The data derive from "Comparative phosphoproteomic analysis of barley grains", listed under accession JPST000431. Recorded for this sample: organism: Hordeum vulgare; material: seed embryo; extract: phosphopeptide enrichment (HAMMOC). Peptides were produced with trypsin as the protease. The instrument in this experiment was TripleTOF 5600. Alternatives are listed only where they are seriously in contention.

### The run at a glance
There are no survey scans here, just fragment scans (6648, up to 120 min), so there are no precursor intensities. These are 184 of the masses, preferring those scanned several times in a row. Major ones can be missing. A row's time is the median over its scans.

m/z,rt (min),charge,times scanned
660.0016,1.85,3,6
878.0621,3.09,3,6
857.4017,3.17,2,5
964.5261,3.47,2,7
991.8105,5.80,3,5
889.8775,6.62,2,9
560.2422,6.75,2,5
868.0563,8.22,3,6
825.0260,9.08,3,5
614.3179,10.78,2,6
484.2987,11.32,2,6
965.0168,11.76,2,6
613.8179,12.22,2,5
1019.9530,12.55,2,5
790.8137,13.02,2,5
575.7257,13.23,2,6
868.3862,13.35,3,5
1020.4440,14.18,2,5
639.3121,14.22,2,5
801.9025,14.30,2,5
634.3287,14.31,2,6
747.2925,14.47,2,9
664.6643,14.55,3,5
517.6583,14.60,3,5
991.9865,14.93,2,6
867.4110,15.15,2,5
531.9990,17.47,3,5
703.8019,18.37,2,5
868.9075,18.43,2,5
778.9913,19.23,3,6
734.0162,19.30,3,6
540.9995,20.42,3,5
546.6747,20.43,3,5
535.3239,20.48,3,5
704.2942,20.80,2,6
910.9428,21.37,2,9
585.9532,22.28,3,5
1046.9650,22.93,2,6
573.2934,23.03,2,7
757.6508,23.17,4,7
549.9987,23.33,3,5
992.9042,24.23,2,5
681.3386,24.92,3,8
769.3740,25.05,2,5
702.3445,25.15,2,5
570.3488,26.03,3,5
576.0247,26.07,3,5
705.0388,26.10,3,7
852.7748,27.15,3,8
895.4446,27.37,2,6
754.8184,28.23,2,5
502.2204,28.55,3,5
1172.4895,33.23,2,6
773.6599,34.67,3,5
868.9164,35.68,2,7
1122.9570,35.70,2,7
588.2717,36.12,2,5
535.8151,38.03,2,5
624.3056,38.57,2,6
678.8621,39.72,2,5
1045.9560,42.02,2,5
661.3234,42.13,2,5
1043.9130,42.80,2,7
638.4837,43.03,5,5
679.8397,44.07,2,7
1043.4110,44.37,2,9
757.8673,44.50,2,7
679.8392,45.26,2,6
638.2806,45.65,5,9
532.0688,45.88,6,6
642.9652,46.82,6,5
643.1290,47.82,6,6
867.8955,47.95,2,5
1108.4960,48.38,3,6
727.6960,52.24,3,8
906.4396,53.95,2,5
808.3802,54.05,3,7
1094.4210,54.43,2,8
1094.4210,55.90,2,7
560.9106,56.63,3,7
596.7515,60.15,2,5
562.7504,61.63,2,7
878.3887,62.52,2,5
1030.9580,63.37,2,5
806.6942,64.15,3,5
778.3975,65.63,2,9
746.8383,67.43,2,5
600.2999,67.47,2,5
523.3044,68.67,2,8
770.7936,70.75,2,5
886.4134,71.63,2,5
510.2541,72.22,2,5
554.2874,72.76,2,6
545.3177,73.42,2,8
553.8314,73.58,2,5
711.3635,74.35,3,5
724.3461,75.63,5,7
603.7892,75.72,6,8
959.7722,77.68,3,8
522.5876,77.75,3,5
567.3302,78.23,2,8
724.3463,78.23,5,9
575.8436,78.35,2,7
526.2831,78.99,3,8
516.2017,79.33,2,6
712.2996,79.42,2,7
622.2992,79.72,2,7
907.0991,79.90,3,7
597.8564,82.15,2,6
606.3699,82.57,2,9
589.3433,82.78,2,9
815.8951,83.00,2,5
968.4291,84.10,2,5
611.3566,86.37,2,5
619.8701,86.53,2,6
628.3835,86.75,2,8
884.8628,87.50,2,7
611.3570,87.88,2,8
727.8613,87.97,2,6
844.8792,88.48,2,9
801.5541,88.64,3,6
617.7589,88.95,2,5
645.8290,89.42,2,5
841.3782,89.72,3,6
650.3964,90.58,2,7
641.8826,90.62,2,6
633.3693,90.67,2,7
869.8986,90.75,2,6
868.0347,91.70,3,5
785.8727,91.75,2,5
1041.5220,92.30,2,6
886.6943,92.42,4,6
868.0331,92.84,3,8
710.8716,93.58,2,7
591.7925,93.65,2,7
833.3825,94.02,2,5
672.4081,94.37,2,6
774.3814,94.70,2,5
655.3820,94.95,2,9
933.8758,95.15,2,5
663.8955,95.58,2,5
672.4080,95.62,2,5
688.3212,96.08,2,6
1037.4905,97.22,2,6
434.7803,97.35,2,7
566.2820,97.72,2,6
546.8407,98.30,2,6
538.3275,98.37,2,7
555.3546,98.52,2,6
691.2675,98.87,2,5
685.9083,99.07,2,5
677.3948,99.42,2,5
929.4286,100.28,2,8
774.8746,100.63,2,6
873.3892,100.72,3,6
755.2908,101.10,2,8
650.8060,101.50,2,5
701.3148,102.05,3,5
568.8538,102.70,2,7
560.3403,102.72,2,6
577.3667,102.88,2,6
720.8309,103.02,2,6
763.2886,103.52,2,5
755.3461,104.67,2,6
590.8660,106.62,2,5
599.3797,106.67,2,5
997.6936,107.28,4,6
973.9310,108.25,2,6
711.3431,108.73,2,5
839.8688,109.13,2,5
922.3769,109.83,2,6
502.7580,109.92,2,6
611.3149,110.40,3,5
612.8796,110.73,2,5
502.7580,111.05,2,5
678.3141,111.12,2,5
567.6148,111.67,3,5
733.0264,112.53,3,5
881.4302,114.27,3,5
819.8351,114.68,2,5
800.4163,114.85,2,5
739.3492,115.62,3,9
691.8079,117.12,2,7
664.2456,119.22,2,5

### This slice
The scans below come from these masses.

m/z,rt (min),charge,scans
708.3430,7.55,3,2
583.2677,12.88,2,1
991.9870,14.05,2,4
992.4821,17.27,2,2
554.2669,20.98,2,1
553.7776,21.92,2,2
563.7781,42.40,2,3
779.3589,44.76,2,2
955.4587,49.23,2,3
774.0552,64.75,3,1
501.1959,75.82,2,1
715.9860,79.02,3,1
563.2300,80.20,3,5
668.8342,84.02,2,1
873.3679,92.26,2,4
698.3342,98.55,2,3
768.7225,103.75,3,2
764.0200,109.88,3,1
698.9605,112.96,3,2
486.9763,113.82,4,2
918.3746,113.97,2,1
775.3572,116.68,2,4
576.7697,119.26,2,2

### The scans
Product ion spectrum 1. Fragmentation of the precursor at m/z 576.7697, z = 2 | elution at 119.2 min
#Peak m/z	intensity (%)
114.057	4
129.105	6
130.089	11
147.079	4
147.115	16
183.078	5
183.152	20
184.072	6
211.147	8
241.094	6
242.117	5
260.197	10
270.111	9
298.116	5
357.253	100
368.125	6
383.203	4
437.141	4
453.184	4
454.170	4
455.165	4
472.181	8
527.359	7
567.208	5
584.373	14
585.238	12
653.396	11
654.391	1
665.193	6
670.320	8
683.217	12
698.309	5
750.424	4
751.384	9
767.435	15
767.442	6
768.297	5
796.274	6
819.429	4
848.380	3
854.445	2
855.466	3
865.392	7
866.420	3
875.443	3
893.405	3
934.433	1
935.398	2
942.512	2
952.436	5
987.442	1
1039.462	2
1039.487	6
Ions assigned:
147.115	y1
260.197	y2
357.253	y3
527.359	y5
584.373	y6
751.384	y7
952.436	y9
1039.487	y10
114.057	b1
683.217	b7
796.274	b8
130.089	y1-NH3
653.396	y7-H3PO4
767.442	y8-H3PO4
848.380	y8-NH3
934.433	y9-H2O
183.078	b2-H2O
270.111	b3-H2O
585.238	b7-H3PO4
665.193	b7-H2O
698.309	b8-H3PO4
768.297	a8
183.152	internal IP-CO
211.147	internal IP
Candidate peptides:
- (+42.01)-ASSNS(+79.97)GGIPIK (0.90)
- (+42.01)-AS(+79.97)SNSGGIPIK (0.05)

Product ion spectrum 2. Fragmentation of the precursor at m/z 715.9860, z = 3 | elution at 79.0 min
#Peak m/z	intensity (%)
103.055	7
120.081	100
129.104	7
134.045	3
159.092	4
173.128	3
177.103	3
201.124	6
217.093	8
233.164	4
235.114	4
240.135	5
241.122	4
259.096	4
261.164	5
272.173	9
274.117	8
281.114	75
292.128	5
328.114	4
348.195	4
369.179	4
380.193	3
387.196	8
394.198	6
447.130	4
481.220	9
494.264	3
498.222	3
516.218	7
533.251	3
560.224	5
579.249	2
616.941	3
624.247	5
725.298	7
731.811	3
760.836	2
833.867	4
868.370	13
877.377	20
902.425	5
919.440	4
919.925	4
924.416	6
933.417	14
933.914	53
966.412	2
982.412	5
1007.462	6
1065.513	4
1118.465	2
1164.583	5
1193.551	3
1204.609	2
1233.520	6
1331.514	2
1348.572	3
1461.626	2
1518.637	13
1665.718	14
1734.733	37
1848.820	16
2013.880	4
Ions assigned:
134.045	y1
281.114	y2
394.198	y3
481.220	y4
902.425	b7
1118.465	b9
1233.520	b10
1461.626	b12
1518.637	b13
1665.718	b14
933.417	b16 2+
240.135	b2-H2O
241.122	b2-NH3
369.179	b3-H2O
498.222	b4-H2O
1331.514	b11-NH3
1734.733	b15-H2O
868.370	b15-NH3 2+
1848.820	b16-NH3
924.416	b16-H2O 2+
173.128	internal SL-CO
201.124	internal SL
274.117	internal GFS-H2O
292.128	internal GFS
348.195	internal FSL
120.081	immonium F
Candidate peptides:
- KEEEKEESEDDLGFSLFD (0.99)

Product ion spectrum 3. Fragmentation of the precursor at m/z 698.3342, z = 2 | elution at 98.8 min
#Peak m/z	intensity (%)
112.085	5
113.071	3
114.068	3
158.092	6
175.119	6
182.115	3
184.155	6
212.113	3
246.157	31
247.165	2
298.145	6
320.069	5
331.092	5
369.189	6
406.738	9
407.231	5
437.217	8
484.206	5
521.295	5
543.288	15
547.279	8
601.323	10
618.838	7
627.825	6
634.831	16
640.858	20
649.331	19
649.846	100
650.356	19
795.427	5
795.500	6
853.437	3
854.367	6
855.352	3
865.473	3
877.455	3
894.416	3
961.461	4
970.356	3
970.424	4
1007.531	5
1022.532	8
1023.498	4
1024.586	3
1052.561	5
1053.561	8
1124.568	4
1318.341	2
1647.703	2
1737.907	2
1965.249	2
Ions assigned: no assignments
Candidate peptides: no peptide assigned

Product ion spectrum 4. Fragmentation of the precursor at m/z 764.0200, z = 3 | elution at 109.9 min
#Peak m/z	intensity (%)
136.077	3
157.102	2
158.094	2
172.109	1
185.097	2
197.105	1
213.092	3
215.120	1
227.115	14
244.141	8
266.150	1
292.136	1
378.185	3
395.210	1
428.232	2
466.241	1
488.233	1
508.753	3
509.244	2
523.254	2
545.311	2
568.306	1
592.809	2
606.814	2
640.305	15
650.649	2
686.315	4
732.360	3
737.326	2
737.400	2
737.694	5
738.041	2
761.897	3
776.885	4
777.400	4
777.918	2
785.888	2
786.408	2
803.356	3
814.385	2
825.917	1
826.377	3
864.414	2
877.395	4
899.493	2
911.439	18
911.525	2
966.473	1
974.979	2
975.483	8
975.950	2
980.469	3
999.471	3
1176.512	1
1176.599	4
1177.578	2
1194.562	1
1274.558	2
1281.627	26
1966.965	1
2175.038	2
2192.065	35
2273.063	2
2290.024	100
Ions assigned:
395.210	y3
466.241	y4
523.254	y5
686.315	y6
814.385	y7
911.439	y8
1274.558	y11
244.141	b2
428.232	b4
640.305	b6
803.356	b7
508.753	b9 2+
606.814	b11 2+
158.094	y1-NH3
378.185	y3-NH3
980.469	y9-H3PO4
1176.599	y11-H3PO4
776.885	y14-H3PO4 2+
974.979	y18-H3PO4 2+
227.115	b2-NH3
999.471	b9-NH3
1281.627	b12-H3PO4
136.077	immonium Y
Candidate peptides:
- SRPSPDYGRPVS(+79.97)PQYGAYGR (0.99)

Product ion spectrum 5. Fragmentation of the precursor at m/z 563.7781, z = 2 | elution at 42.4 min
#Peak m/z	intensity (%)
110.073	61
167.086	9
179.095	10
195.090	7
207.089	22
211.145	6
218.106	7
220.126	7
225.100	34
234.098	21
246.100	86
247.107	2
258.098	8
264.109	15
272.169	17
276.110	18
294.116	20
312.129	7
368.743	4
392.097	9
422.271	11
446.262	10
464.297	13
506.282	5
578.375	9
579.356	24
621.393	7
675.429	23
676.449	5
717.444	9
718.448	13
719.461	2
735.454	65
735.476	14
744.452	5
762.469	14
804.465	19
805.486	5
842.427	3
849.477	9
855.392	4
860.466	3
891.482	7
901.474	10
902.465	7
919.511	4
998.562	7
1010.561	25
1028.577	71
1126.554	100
Ions assigned:
272.169	y2
735.454	y6
902.465	y7
225.100	b2
392.097	b3
855.392	b7
621.393	y5-NH3
718.448	y6-NH3
446.262	y8-H3PO4 2+
207.089	b2-H2O
294.116	b3-H3PO4
1126.554	prec
464.297	internal PPLR
110.073	immonium H
Candidate peptides:
- HSS(+79.97)PPLRPR (0.98)

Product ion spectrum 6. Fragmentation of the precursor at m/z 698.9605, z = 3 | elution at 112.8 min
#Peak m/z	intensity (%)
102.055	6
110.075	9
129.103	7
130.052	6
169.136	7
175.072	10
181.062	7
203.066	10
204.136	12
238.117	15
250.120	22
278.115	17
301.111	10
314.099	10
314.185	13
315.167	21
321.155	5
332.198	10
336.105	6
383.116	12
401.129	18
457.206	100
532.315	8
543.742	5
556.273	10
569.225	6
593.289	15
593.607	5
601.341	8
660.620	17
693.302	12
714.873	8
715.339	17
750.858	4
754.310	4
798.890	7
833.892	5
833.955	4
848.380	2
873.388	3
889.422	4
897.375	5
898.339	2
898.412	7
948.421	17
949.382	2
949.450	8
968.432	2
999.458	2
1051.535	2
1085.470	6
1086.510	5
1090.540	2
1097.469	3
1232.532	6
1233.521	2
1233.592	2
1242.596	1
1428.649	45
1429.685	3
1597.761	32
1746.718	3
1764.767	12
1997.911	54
Ions assigned:
204.136	y2
332.198	y3
532.315	y5
948.421	y9
1085.470	y10
1232.532	y11
1428.649	y13
798.890	y15 2+
660.620	y18 3+
203.066	b2
129.103	y1-H2O
315.167	y3-NH3
873.388	y8-H2O
1746.718	y16-NH3
314.099	b3-H2O
401.129	b4-H3PO4
569.225	b6-H3PO4
897.375	b17-H3PO4 2+
175.072	a2
102.055	immonium E
Candidate peptides:
- DSES(+79.97)PAPVFHGEDDTVQGK (0.98)

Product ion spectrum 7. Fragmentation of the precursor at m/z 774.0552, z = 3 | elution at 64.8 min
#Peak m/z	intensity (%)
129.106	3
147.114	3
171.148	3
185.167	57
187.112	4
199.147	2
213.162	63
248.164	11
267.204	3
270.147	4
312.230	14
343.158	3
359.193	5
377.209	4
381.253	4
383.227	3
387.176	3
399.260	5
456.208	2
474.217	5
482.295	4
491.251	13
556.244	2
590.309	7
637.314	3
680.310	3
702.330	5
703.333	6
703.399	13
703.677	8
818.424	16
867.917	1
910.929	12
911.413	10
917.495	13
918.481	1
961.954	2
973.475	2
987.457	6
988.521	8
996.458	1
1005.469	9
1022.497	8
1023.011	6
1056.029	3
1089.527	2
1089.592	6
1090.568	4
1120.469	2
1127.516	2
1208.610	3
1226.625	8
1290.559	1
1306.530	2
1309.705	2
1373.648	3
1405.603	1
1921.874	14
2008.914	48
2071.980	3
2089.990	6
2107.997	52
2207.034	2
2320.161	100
Ions assigned:
147.114	y1
248.164	y2
377.209	y3
491.251	y4
590.309	y5
703.399	y6
818.424	y7
917.495	y8
988.521	y9
1089.592	y10
1226.625	y11
1373.648	y12
910.929	y16 2+
1921.874	y17
2008.914	y18
2107.997	y19
703.333	y19 3+
2207.034	y20
213.162	b2
312.230	b3
399.260	b4
702.330	b13 2+
359.193	y3-H2O
474.217	y4-NH3
1208.610	y11-H2O
996.458	y18-NH3 2+
2089.990	y19-H2O
381.253	b4-H2O
482.295	b5-H2O
185.167	a2
2320.161	prec
Candidate peptides:
- LVVSTSC(+57.02)SLM(+15.99)HTAVDLVNETK (0.99)

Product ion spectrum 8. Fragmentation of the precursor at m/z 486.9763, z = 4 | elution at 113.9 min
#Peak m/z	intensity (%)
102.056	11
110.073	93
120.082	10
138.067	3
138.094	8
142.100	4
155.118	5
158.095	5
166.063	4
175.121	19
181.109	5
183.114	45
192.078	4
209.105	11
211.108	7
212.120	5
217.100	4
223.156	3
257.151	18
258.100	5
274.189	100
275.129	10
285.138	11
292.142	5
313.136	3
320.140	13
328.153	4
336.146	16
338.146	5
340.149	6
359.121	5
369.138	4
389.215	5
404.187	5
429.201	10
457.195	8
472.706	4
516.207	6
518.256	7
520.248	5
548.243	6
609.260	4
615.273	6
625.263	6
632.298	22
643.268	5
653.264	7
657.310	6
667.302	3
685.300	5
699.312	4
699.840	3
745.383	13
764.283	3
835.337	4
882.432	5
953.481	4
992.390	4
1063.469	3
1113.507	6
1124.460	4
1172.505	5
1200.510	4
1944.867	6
Ions assigned:
175.121	y1
274.189	y2
389.215	y3
518.256	y4
632.298	y5
745.383	y6
882.432	y7
953.481	y8
1113.507	y9
699.312	y11 2+
211.108	b2
340.149	b3
548.243	b5
685.300	b6
992.390	b8
1200.510	b10
158.095	y1-NH3
615.273	y5-NH3
667.302	b6-H2O
183.114	a2
520.248	a5
657.310	a6
1172.505	a10
1944.867	prec
181.109	internal AH-CO
209.105	internal AH
338.146	internal EAH
359.121	internal NED
102.056	immonium E
110.073	immonium H
120.082	immonium F
Candidate peptides:
- (-17.03)-QVEAHHFC(+57.02)AHLNEDVR (0.99)

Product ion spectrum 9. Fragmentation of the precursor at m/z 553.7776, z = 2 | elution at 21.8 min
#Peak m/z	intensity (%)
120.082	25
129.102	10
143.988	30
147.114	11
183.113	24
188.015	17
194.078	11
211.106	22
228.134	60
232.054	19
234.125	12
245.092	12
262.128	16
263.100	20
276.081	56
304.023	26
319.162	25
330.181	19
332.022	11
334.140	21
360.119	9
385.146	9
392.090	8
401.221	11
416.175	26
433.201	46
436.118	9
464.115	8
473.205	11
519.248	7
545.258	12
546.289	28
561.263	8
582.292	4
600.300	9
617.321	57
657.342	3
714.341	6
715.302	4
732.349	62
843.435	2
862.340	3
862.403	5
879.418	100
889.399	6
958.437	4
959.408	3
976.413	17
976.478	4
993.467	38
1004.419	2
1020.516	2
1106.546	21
Ions assigned:
147.114	y1
319.162	y3
433.201	y4
546.289	y5
617.321	y6
732.349	y7
879.418	y8
993.467	y9
228.134	b2
561.263	b5
129.102	y1-H2O
416.175	y4-NH3
600.300	y6-NH3
714.341	y7-H2O
862.403	y8-NH3
211.106	b2-NH3
473.205	b4-NH3
545.258	prec-NH3 2+
1106.546	prec
263.100	internal FD
334.140	internal FDA
120.082	immonium F
Candidate peptides:
- LNFDALNGDK (0.99)

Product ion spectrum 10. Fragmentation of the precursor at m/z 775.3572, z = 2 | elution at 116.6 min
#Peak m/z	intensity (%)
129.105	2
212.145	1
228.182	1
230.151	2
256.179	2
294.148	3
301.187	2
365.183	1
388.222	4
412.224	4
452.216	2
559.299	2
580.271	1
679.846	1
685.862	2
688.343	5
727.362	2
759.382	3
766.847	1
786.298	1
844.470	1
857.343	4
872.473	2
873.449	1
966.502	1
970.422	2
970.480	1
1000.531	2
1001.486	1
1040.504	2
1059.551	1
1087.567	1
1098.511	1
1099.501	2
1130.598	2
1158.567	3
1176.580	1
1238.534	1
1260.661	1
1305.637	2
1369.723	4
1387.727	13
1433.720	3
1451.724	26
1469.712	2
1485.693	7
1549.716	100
Ions assigned:
294.148	y2
365.183	y3
452.216	y4
580.271	y5
1040.504	y9
256.179	b2
857.343	b7
970.422	b8
1098.511	b9
230.151	y2-CH4SO
301.187	y3-CH4SO
412.224	b4-H3PO4
559.299	b5-H3PO4
688.343	b6-H3PO4
759.382	b7-H3PO4
872.473	b8-H3PO4
1000.531	b9-H3PO4
1087.567	b10-H3PO4
1158.567	b11-H3PO4
1238.534	b11-H2O
1305.637	b12-H3PO4
228.182	a2
766.847	prec-NH3 2+
Candidate peptides:
- RVSS(+79.97)FEALQSAM(+15.99)K (0.60)
- RVS(+79.97)SFEALQSAM(+15.99)K (0.40)

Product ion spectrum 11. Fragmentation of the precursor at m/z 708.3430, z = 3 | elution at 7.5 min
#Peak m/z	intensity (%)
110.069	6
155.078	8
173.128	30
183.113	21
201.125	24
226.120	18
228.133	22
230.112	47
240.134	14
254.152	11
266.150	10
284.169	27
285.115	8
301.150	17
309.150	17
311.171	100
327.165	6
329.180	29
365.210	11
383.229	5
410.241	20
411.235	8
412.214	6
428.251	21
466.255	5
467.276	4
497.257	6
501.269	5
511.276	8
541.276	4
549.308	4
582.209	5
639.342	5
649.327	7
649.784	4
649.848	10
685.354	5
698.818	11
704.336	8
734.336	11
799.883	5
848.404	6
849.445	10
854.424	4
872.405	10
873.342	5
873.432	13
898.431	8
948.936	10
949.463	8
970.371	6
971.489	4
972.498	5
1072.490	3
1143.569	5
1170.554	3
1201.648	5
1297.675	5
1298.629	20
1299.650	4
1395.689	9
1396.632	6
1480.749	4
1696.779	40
Ions assigned:
284.169	y2
541.276	y4
704.336	y5
649.784	y11 2+
848.404	y15 2+
228.133	b3
329.180	b4
428.251	b5
971.489	y8-H3PO4
1143.569	y10-H3PO4
1297.675	y12-H3PO4
649.327	y12-H3PO4 2+
311.171	b4-H2O
410.241	b5-H2O
639.342	b7-H2O
226.120	internal APG
230.112	internal GAT
301.150	internal TQA
327.165	internal PGAT
110.069	immonium H
Candidate peptides:
- GAVTVTQAPGATVVS(+79.97)YQEHK (0.90)
- GAVTVTQAPGAT(+79.97)VVSYQEHK (0.10)

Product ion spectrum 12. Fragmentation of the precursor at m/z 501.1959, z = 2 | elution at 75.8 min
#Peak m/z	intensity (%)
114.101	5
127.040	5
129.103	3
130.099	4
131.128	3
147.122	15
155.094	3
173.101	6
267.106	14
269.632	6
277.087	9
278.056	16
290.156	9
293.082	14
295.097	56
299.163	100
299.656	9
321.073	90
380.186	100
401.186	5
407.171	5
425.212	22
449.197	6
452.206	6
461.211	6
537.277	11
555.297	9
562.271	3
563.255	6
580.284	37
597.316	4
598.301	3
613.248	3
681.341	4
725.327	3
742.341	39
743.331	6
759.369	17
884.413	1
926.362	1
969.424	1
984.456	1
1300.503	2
Ions assigned: no assignments
Candidate peptides: unknown

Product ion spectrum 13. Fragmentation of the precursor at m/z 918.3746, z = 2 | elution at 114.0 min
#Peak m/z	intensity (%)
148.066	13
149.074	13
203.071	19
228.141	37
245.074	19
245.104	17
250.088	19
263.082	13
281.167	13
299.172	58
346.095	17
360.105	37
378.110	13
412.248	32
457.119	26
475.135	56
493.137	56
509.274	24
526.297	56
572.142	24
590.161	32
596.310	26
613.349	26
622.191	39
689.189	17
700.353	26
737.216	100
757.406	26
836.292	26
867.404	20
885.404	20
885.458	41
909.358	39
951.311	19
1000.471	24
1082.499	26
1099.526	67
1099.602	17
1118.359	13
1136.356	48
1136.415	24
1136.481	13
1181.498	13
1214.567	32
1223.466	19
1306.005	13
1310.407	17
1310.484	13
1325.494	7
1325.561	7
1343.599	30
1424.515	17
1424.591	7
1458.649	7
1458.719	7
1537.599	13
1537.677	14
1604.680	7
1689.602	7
Ions assigned:
378.110	y3
493.137	y4
622.191	y5
737.216	y6
836.292	y7
951.311	y8
1424.515	y14
1537.599	y15
299.172	b3
412.248	b4
526.297	b5
700.353	b7
885.458	b10
1000.471	b11
1099.526	b12
1214.567	b13
1343.599	b14
1458.649	b15
245.074	y2-H2O
360.105	y3-H2O
475.135	y4-H2O
1118.359	y11-H2O
509.274	b5-NH3
596.310	b6-NH3
1082.499	b12-NH3
909.358	prec-H2O 2+
Candidate peptides:
- LNALNSSGGADVDEDDDE (0.99)

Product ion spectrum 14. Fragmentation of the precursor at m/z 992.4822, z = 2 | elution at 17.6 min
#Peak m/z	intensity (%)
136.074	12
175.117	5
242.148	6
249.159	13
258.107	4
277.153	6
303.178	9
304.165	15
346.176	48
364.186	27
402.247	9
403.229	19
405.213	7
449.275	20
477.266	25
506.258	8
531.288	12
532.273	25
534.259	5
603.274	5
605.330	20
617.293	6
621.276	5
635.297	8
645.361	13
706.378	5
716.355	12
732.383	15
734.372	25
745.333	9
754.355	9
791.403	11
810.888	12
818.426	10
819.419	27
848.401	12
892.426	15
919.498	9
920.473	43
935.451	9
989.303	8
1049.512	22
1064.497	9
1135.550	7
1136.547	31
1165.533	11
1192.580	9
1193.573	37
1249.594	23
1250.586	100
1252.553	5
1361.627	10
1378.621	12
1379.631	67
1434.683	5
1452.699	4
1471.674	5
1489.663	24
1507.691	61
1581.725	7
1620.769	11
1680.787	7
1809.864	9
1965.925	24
Ions assigned:
175.117	y1
304.165	y2
403.229	y3
532.273	y4
645.361	y5
732.383	y6
819.419	y7
920.473	y8
1049.512	y9
1136.547	y10
1193.573	y11
1250.586	y12
1379.631	y13
1507.691	y14
754.355	y14 2+
1620.769	y15
810.888	y15 2+
892.426	y16 2+
364.186	b3
477.266	b4
605.330	b5
734.372	b6
791.403	b7
848.401	b8
935.451	b9
1064.497	b10
1165.533	b11
1252.553	b12
1452.699	b14
1581.725	b15
1680.787	b16
1809.864	b17
617.293	y12-NH3 2+
1361.627	y13-H2O
1489.663	y14-H2O
745.333	y14-H2O 2+
346.176	b3-H2O
716.355	b6-H2O
1434.683	b14-H2O
449.275	a4
706.378	a6
242.148	internal IQ
249.159	internal YI-CO
258.107	internal QE
277.153	internal YI
405.213	internal YIQ
506.258	internal TYIQ
534.259	internal YIQE
136.074	immonium Y
Candidate peptides:
- VTYIQEGGSETSSLEVQ(+0.98)R (0.90)

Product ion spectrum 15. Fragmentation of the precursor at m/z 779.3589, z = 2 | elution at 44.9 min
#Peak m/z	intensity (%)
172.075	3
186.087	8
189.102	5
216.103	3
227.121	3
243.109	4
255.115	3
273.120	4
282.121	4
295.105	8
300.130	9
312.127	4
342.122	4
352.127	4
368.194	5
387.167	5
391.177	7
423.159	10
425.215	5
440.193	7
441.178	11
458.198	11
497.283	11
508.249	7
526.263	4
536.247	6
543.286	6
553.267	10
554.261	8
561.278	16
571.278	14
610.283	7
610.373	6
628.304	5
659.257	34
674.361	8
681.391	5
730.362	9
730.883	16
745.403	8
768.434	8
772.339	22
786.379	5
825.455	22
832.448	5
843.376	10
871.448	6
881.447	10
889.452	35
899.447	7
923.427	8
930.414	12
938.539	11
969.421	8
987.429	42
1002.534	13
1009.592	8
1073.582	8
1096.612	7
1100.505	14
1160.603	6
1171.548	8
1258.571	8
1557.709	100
Ions assigned:
342.122	y2
659.257	y5
772.339	y6
843.376	y7
930.414	y8
987.429	y9
1100.505	y10
1171.548	y11
1258.571	y12
172.075	b3
300.130	b4
387.167	b5
458.198	b6
571.278	b7
628.304	b8
786.379	b10
899.447	b11
391.177	y3-H3PO4
561.278	y5-H3PO4
674.361	y6-H3PO4
745.403	y7-H3PO4
832.448	y8-H3PO4
889.452	y9-H3PO4
923.427	y9-CH4SO
969.421	y9-H2O
1002.534	y10-H3PO4
1073.582	y11-H3PO4
1160.603	y12-H3PO4
282.121	b4-H2O
440.193	b6-H2O
441.178	b6-NH3
553.267	b7-H2O
554.261	b7-NH3
610.283	b8-H2O
881.447	b11-H2O
543.286	a7
730.362	prec-H3PO4 2+
1557.709	prec
186.087	internal GQ
243.109	internal GGQ
273.120	internal GQS
Candidate peptides:
- GGGQSALGSALGLM(+15.99)S(+79.97)R (0.99)

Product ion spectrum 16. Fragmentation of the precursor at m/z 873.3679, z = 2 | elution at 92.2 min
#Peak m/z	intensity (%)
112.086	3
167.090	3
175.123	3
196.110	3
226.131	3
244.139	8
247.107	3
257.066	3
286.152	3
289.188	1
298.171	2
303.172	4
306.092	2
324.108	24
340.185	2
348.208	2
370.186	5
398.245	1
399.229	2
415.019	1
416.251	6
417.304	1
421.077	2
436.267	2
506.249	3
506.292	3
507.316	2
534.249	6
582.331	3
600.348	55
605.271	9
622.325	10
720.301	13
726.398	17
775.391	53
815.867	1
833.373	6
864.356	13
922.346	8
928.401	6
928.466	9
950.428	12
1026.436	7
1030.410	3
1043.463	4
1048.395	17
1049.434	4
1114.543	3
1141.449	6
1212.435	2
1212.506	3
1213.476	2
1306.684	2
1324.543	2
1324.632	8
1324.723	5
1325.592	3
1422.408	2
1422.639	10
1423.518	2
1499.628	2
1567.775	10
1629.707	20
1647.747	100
Ions assigned:
303.172	y2
600.348	y5
1026.436	y9
1141.449	y10
1212.506	y11
1325.592	y12
1422.639	y13
324.108	b2
534.249	b4
605.271	b5
720.301	b6
286.152	y2-NH3
399.229	y3-NH3
582.331	y5-H2O
726.398	y7-H3PO4
928.466	y9-H3PO4
1043.463	y10-H3PO4
1324.632	y13-H3PO4
226.131	b2-H3PO4
306.092	b2-H2O
436.267	b4-H3PO4
622.325	b6-H3PO4
1048.395	b10-H3PO4
506.249	a4
864.356	prec-H2O 2+
112.086	immonium R-NH3
Candidate peptides:
- RS(+79.97)PLADSDGS(+79.97)PSLQR (0.99)

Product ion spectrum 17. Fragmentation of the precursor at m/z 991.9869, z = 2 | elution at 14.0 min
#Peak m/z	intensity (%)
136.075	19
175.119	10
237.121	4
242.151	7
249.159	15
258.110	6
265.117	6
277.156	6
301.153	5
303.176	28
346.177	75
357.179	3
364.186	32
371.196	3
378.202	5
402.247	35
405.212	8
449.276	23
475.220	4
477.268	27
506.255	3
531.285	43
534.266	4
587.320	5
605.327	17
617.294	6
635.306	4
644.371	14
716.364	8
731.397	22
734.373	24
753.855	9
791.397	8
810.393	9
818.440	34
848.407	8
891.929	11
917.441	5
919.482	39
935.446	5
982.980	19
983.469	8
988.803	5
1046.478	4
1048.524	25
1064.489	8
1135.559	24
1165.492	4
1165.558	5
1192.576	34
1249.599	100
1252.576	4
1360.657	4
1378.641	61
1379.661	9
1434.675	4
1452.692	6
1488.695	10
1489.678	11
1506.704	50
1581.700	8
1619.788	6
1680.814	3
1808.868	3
Compared with scan 14, this peptide measures about 0.99 Da lighter. The peaks in common include scan 14's b9, b10, b11, b12, b14, b15, b16 and y1. Shifted by that mass: scan 14's b17 to 1808.868, y2 to 303.176, y3 to 402.247, y4 to 531.285, y5 to 644.371.
Ions assigned:
175.119	y1
303.176	y2
402.247	y3
531.285	y4
644.371	y5
731.397	y6
818.440	y7
919.482	y8
1048.524	y9
1135.559	y10
1192.576	y11
1249.599	y12
1378.641	y13
1506.704	y14
753.855	y14 2+
1619.788	y15
810.393	y15 2+
891.929	y16 2+
364.186	b3
477.268	b4
605.327	b5
734.373	b6
791.397	b7
848.407	b8
935.446	b9
1064.489	b10
1165.558	b11
1252.576	b12
1452.692	b14
1581.700	b15
1680.814	b16
1808.868	b17
1360.657	y13-H2O
1488.695	y14-H2O
1489.678	y14-NH3
346.177	b3-H2O
587.320	b5-H2O
716.364	b6-H2O
917.441	b9-H2O
1046.478	b10-H2O
1434.675	b14-H2O
449.276	a4
982.980	prec-H2O 2+
983.469	prec-NH3 2+
237.121	internal TY-CO
242.151	internal IQ
249.159	internal YI-CO
258.110	internal QE
265.117	internal TY
277.156	internal YI
357.179	internal EVQ
378.202	internal TYI
405.212	internal YIQ
136.075	immonium Y
Candidate peptides:
- VTYIQEGGSETSSLEVQR (0.99)

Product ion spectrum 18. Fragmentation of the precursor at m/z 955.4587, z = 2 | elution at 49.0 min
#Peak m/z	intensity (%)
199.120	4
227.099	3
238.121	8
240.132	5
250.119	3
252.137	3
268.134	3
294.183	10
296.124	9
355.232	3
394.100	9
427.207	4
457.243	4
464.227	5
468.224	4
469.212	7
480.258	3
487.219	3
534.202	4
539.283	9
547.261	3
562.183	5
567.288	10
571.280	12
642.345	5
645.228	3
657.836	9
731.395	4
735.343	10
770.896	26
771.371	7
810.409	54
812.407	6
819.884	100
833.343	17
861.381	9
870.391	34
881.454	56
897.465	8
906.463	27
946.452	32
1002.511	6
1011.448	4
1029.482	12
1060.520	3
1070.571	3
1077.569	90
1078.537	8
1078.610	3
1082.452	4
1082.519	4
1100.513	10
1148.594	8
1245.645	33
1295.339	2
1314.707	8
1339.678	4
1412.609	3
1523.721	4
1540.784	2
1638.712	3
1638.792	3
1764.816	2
Ions assigned:
294.183	y2
457.243	y3
571.280	y4
810.409	y7
881.454	y8
1077.569	y10
539.283	y10 2+
1148.594	y11
1245.645	y12
819.884	y15 2+
870.391	y16 2+
833.343	b8
1029.482	b10
1100.513	b11
1314.707	y13-H3PO4
657.836	y13-H3PO4 2+
1523.721	y14-H2O
1540.784	y15-H3PO4
770.896	y15-H3PO4 2+
567.288	b6-H3PO4
1011.448	b10-H2O
1002.511	b11-H3PO4
906.463	prec-H3PO4 2+
946.452	prec-H2O 2+
240.132	internal APA
394.100	internal PES(+79.97)
Candidate peptides:
- VATPES(+79.97)PAPVAPAANYFK (0.99)

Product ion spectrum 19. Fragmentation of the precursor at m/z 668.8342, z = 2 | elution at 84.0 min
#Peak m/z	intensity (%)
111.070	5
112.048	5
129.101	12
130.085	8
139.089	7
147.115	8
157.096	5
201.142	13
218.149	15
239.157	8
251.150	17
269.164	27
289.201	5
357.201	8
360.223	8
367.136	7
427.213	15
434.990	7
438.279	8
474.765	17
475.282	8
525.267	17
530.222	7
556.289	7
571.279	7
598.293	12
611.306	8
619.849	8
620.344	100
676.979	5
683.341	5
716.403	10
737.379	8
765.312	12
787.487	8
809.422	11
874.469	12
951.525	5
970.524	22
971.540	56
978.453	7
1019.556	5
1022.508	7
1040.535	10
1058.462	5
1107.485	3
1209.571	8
Ions assigned:
147.115	y1
218.149	y2
360.223	y4
970.524	y12
367.136	b3
129.101	y1-H2O
130.085	y1-NH3
619.849	prec-H3PO4 2+
Candidate peptides:
- KAS(+79.97)PSAAAAAAAAAK (0.90)

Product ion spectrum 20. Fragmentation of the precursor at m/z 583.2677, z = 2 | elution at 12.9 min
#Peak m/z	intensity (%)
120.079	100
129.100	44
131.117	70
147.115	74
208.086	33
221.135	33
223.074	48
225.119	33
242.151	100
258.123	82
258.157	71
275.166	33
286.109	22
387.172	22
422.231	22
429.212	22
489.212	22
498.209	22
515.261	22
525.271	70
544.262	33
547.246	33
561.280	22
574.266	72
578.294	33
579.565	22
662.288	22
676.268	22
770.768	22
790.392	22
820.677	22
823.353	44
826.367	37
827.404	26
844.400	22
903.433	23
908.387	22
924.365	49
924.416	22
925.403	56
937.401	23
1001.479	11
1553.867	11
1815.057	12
Ions assigned:
147.115	y1
275.166	y2
422.231	y3
676.268	y5
823.353	y6
242.151	b2
578.294	y5-H3PO4
574.266	prec-H2O 2+
120.079	immonium F
Candidate peptides:
- LQTFS(+79.97)SFQK (0.55)
- LQTFSS(+79.97)FQK (0.40)

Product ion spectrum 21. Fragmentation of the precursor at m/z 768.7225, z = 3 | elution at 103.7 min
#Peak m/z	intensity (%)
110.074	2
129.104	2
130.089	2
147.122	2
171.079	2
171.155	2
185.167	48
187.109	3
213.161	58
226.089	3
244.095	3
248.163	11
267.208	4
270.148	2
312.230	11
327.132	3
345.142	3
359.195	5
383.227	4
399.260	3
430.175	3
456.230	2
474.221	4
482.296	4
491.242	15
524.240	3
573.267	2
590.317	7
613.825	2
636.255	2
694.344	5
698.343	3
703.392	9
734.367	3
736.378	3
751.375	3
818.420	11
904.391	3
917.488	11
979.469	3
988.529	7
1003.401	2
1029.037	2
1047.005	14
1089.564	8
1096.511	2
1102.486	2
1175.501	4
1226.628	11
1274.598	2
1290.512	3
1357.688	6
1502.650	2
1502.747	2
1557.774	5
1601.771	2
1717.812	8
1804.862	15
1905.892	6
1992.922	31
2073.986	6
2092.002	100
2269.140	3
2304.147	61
Compared with scan 7, the neutral mass is about 16.00 Da lighter. Shared peaks include that scan's y2, y4, y5, y6, y7, y8, y9 and y11. Moved by the same mass, divided by the ion's charge: scan 7's b13 2+ to 694.344, y17 to 1905.892, y18 to 1992.922, y19 to 2092.002.
Ions assigned:
248.163	y2
491.242	y4
590.317	y5
703.392	y6
818.420	y7
917.488	y8
988.529	y9
1089.564	y10
1226.628	y11
613.825	y11 2+
1357.688	y12
1557.774	y14
1717.812	y15
1804.862	y16
1905.892	y17
1992.922	y18
2092.002	y19
213.161	b2
312.230	b3
399.260	b4
694.344	b13 2+
1601.771	b15
130.089	y1-NH3
359.195	y3-H2O
474.221	y4-NH3
2073.986	y19-H2O
482.296	b5-H2O
185.167	a2
2304.147	prec
187.109	internal VS
327.132	internal NET-H2O
345.142	internal NET
110.074	immonium H
Candidate peptides:
- LVVSTSC(+57.02)SLMHTAVDLVNETK (0.99)

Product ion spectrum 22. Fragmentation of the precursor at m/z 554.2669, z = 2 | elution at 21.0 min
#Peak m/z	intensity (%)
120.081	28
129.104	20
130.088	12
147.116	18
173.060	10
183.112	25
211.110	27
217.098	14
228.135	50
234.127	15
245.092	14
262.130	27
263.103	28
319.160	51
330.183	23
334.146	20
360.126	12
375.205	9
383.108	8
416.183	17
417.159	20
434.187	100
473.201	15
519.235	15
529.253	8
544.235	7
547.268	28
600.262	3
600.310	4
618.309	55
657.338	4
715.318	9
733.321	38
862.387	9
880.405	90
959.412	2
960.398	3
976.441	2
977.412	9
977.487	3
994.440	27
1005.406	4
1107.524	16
Compared with scan 9, the neutral mass is about 0.98 Da heavier. Recurring here: scan 9's b2 and y3. Moved by the same mass: that scan's y4 to 434.187, y5 to 547.268, y6 to 618.309, y8 to 880.405, y9 to 994.440.
Ions assigned:
319.160	y3
434.187	y4
547.268	y5
618.309	y6
880.405	y8
994.440	y9
228.135	b2
375.205	b3
130.088	y1-NH3
416.183	y4-H2O
417.159	y4-NH3
529.253	y5-H2O
600.310	y6-H2O
715.318	y7-H2O
862.387	y8-H2O
976.441	y9-H2O
977.412	y9-NH3
211.110	b2-NH3
473.201	b4-NH3
544.235	b5-NH3
1107.524	prec
263.103	internal FD
120.081	immonium F
Candidate peptides:
- LNFDALN(+0.98)GDK (0.99)

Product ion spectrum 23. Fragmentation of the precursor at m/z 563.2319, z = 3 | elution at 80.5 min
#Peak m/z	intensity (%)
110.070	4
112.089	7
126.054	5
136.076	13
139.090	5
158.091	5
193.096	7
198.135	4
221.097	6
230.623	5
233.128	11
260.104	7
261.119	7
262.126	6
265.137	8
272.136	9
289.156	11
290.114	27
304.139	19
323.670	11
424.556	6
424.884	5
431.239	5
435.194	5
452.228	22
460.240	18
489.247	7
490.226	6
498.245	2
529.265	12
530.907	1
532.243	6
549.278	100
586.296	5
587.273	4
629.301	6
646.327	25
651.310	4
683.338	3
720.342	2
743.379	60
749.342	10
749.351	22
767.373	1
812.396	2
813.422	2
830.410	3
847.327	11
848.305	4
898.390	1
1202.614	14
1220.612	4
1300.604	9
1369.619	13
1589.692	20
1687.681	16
Ions assigned:
289.156	y3
452.228	y4
549.278	y5
646.327	y6
323.670	y6 2+
743.379	y7
1300.604	y11
158.091	y1-NH3
272.136	y3-NH3
435.194	y4-NH3
532.243	y5-NH3
629.301	y6-NH3
812.396	y8-H3PO4
1202.614	y11-H3PO4
1369.619	y12-H3PO4
290.114	b3-H3PO4
847.327	b7-H3PO4
193.096	a2
1687.681	prec
110.070	immonium H
136.076	immonium Y
Candidate peptides:
- GYS(+79.97)PHRS(+79.97)PPPYGGR (0.98)

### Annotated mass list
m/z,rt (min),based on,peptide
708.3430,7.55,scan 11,GAVTVTQAPGATVVS(+79.97)YQEHK (site uncertain)
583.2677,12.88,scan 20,LQTFS(+79.97)SFQK (site uncertain)
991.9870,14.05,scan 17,VTYIQEGGSETSSLEVQR
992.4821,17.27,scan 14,VTYIQEGGSETSSLEVQ(+0.98)R
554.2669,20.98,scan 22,LNFDALN(+0.98)GDK
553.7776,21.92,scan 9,LNFDALNGDK
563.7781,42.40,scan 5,HSS(+79.97)PPLRPR
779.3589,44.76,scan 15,GGGQSALGSALGLM(+15.99)S(+79.97)R
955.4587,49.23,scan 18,VATPES(+79.97)PAPVAPAANYFK
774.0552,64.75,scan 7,LVVSTSC(+57.02)SLM(+15.99)HTAVDLVNETK
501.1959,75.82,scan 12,unlabelled
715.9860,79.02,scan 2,KEEEKEESEDDLGFSLFD
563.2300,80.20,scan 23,GYS(+79.97)PHRS(+79.97)PPPYGGR
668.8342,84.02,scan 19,KAS(+79.97)PSAAAAAAAAAK
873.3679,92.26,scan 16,RS(+79.97)PLADSDGS(+79.97)PSLQR
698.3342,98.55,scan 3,unlabelled
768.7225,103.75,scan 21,LVVSTSC(+57.02)SLMHTAVDLVNETK
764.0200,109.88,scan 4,SRPSPDYGRPVS(+79.97)PQYGAYGR
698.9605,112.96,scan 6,DSES(+79.97)PAPVFHGEDDTVQGK
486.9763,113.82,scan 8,(-17.03)-QVEAHHFC(+57.02)AHLNEDVR
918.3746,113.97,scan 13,LNALNSSGGADVDEDDDE
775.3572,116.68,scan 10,RVSS(+79.97)FEALQSAM(+15.99)K (site uncertain)
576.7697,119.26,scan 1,(+42.01)-ASSNS(+79.97)GGIPIK (site uncertain)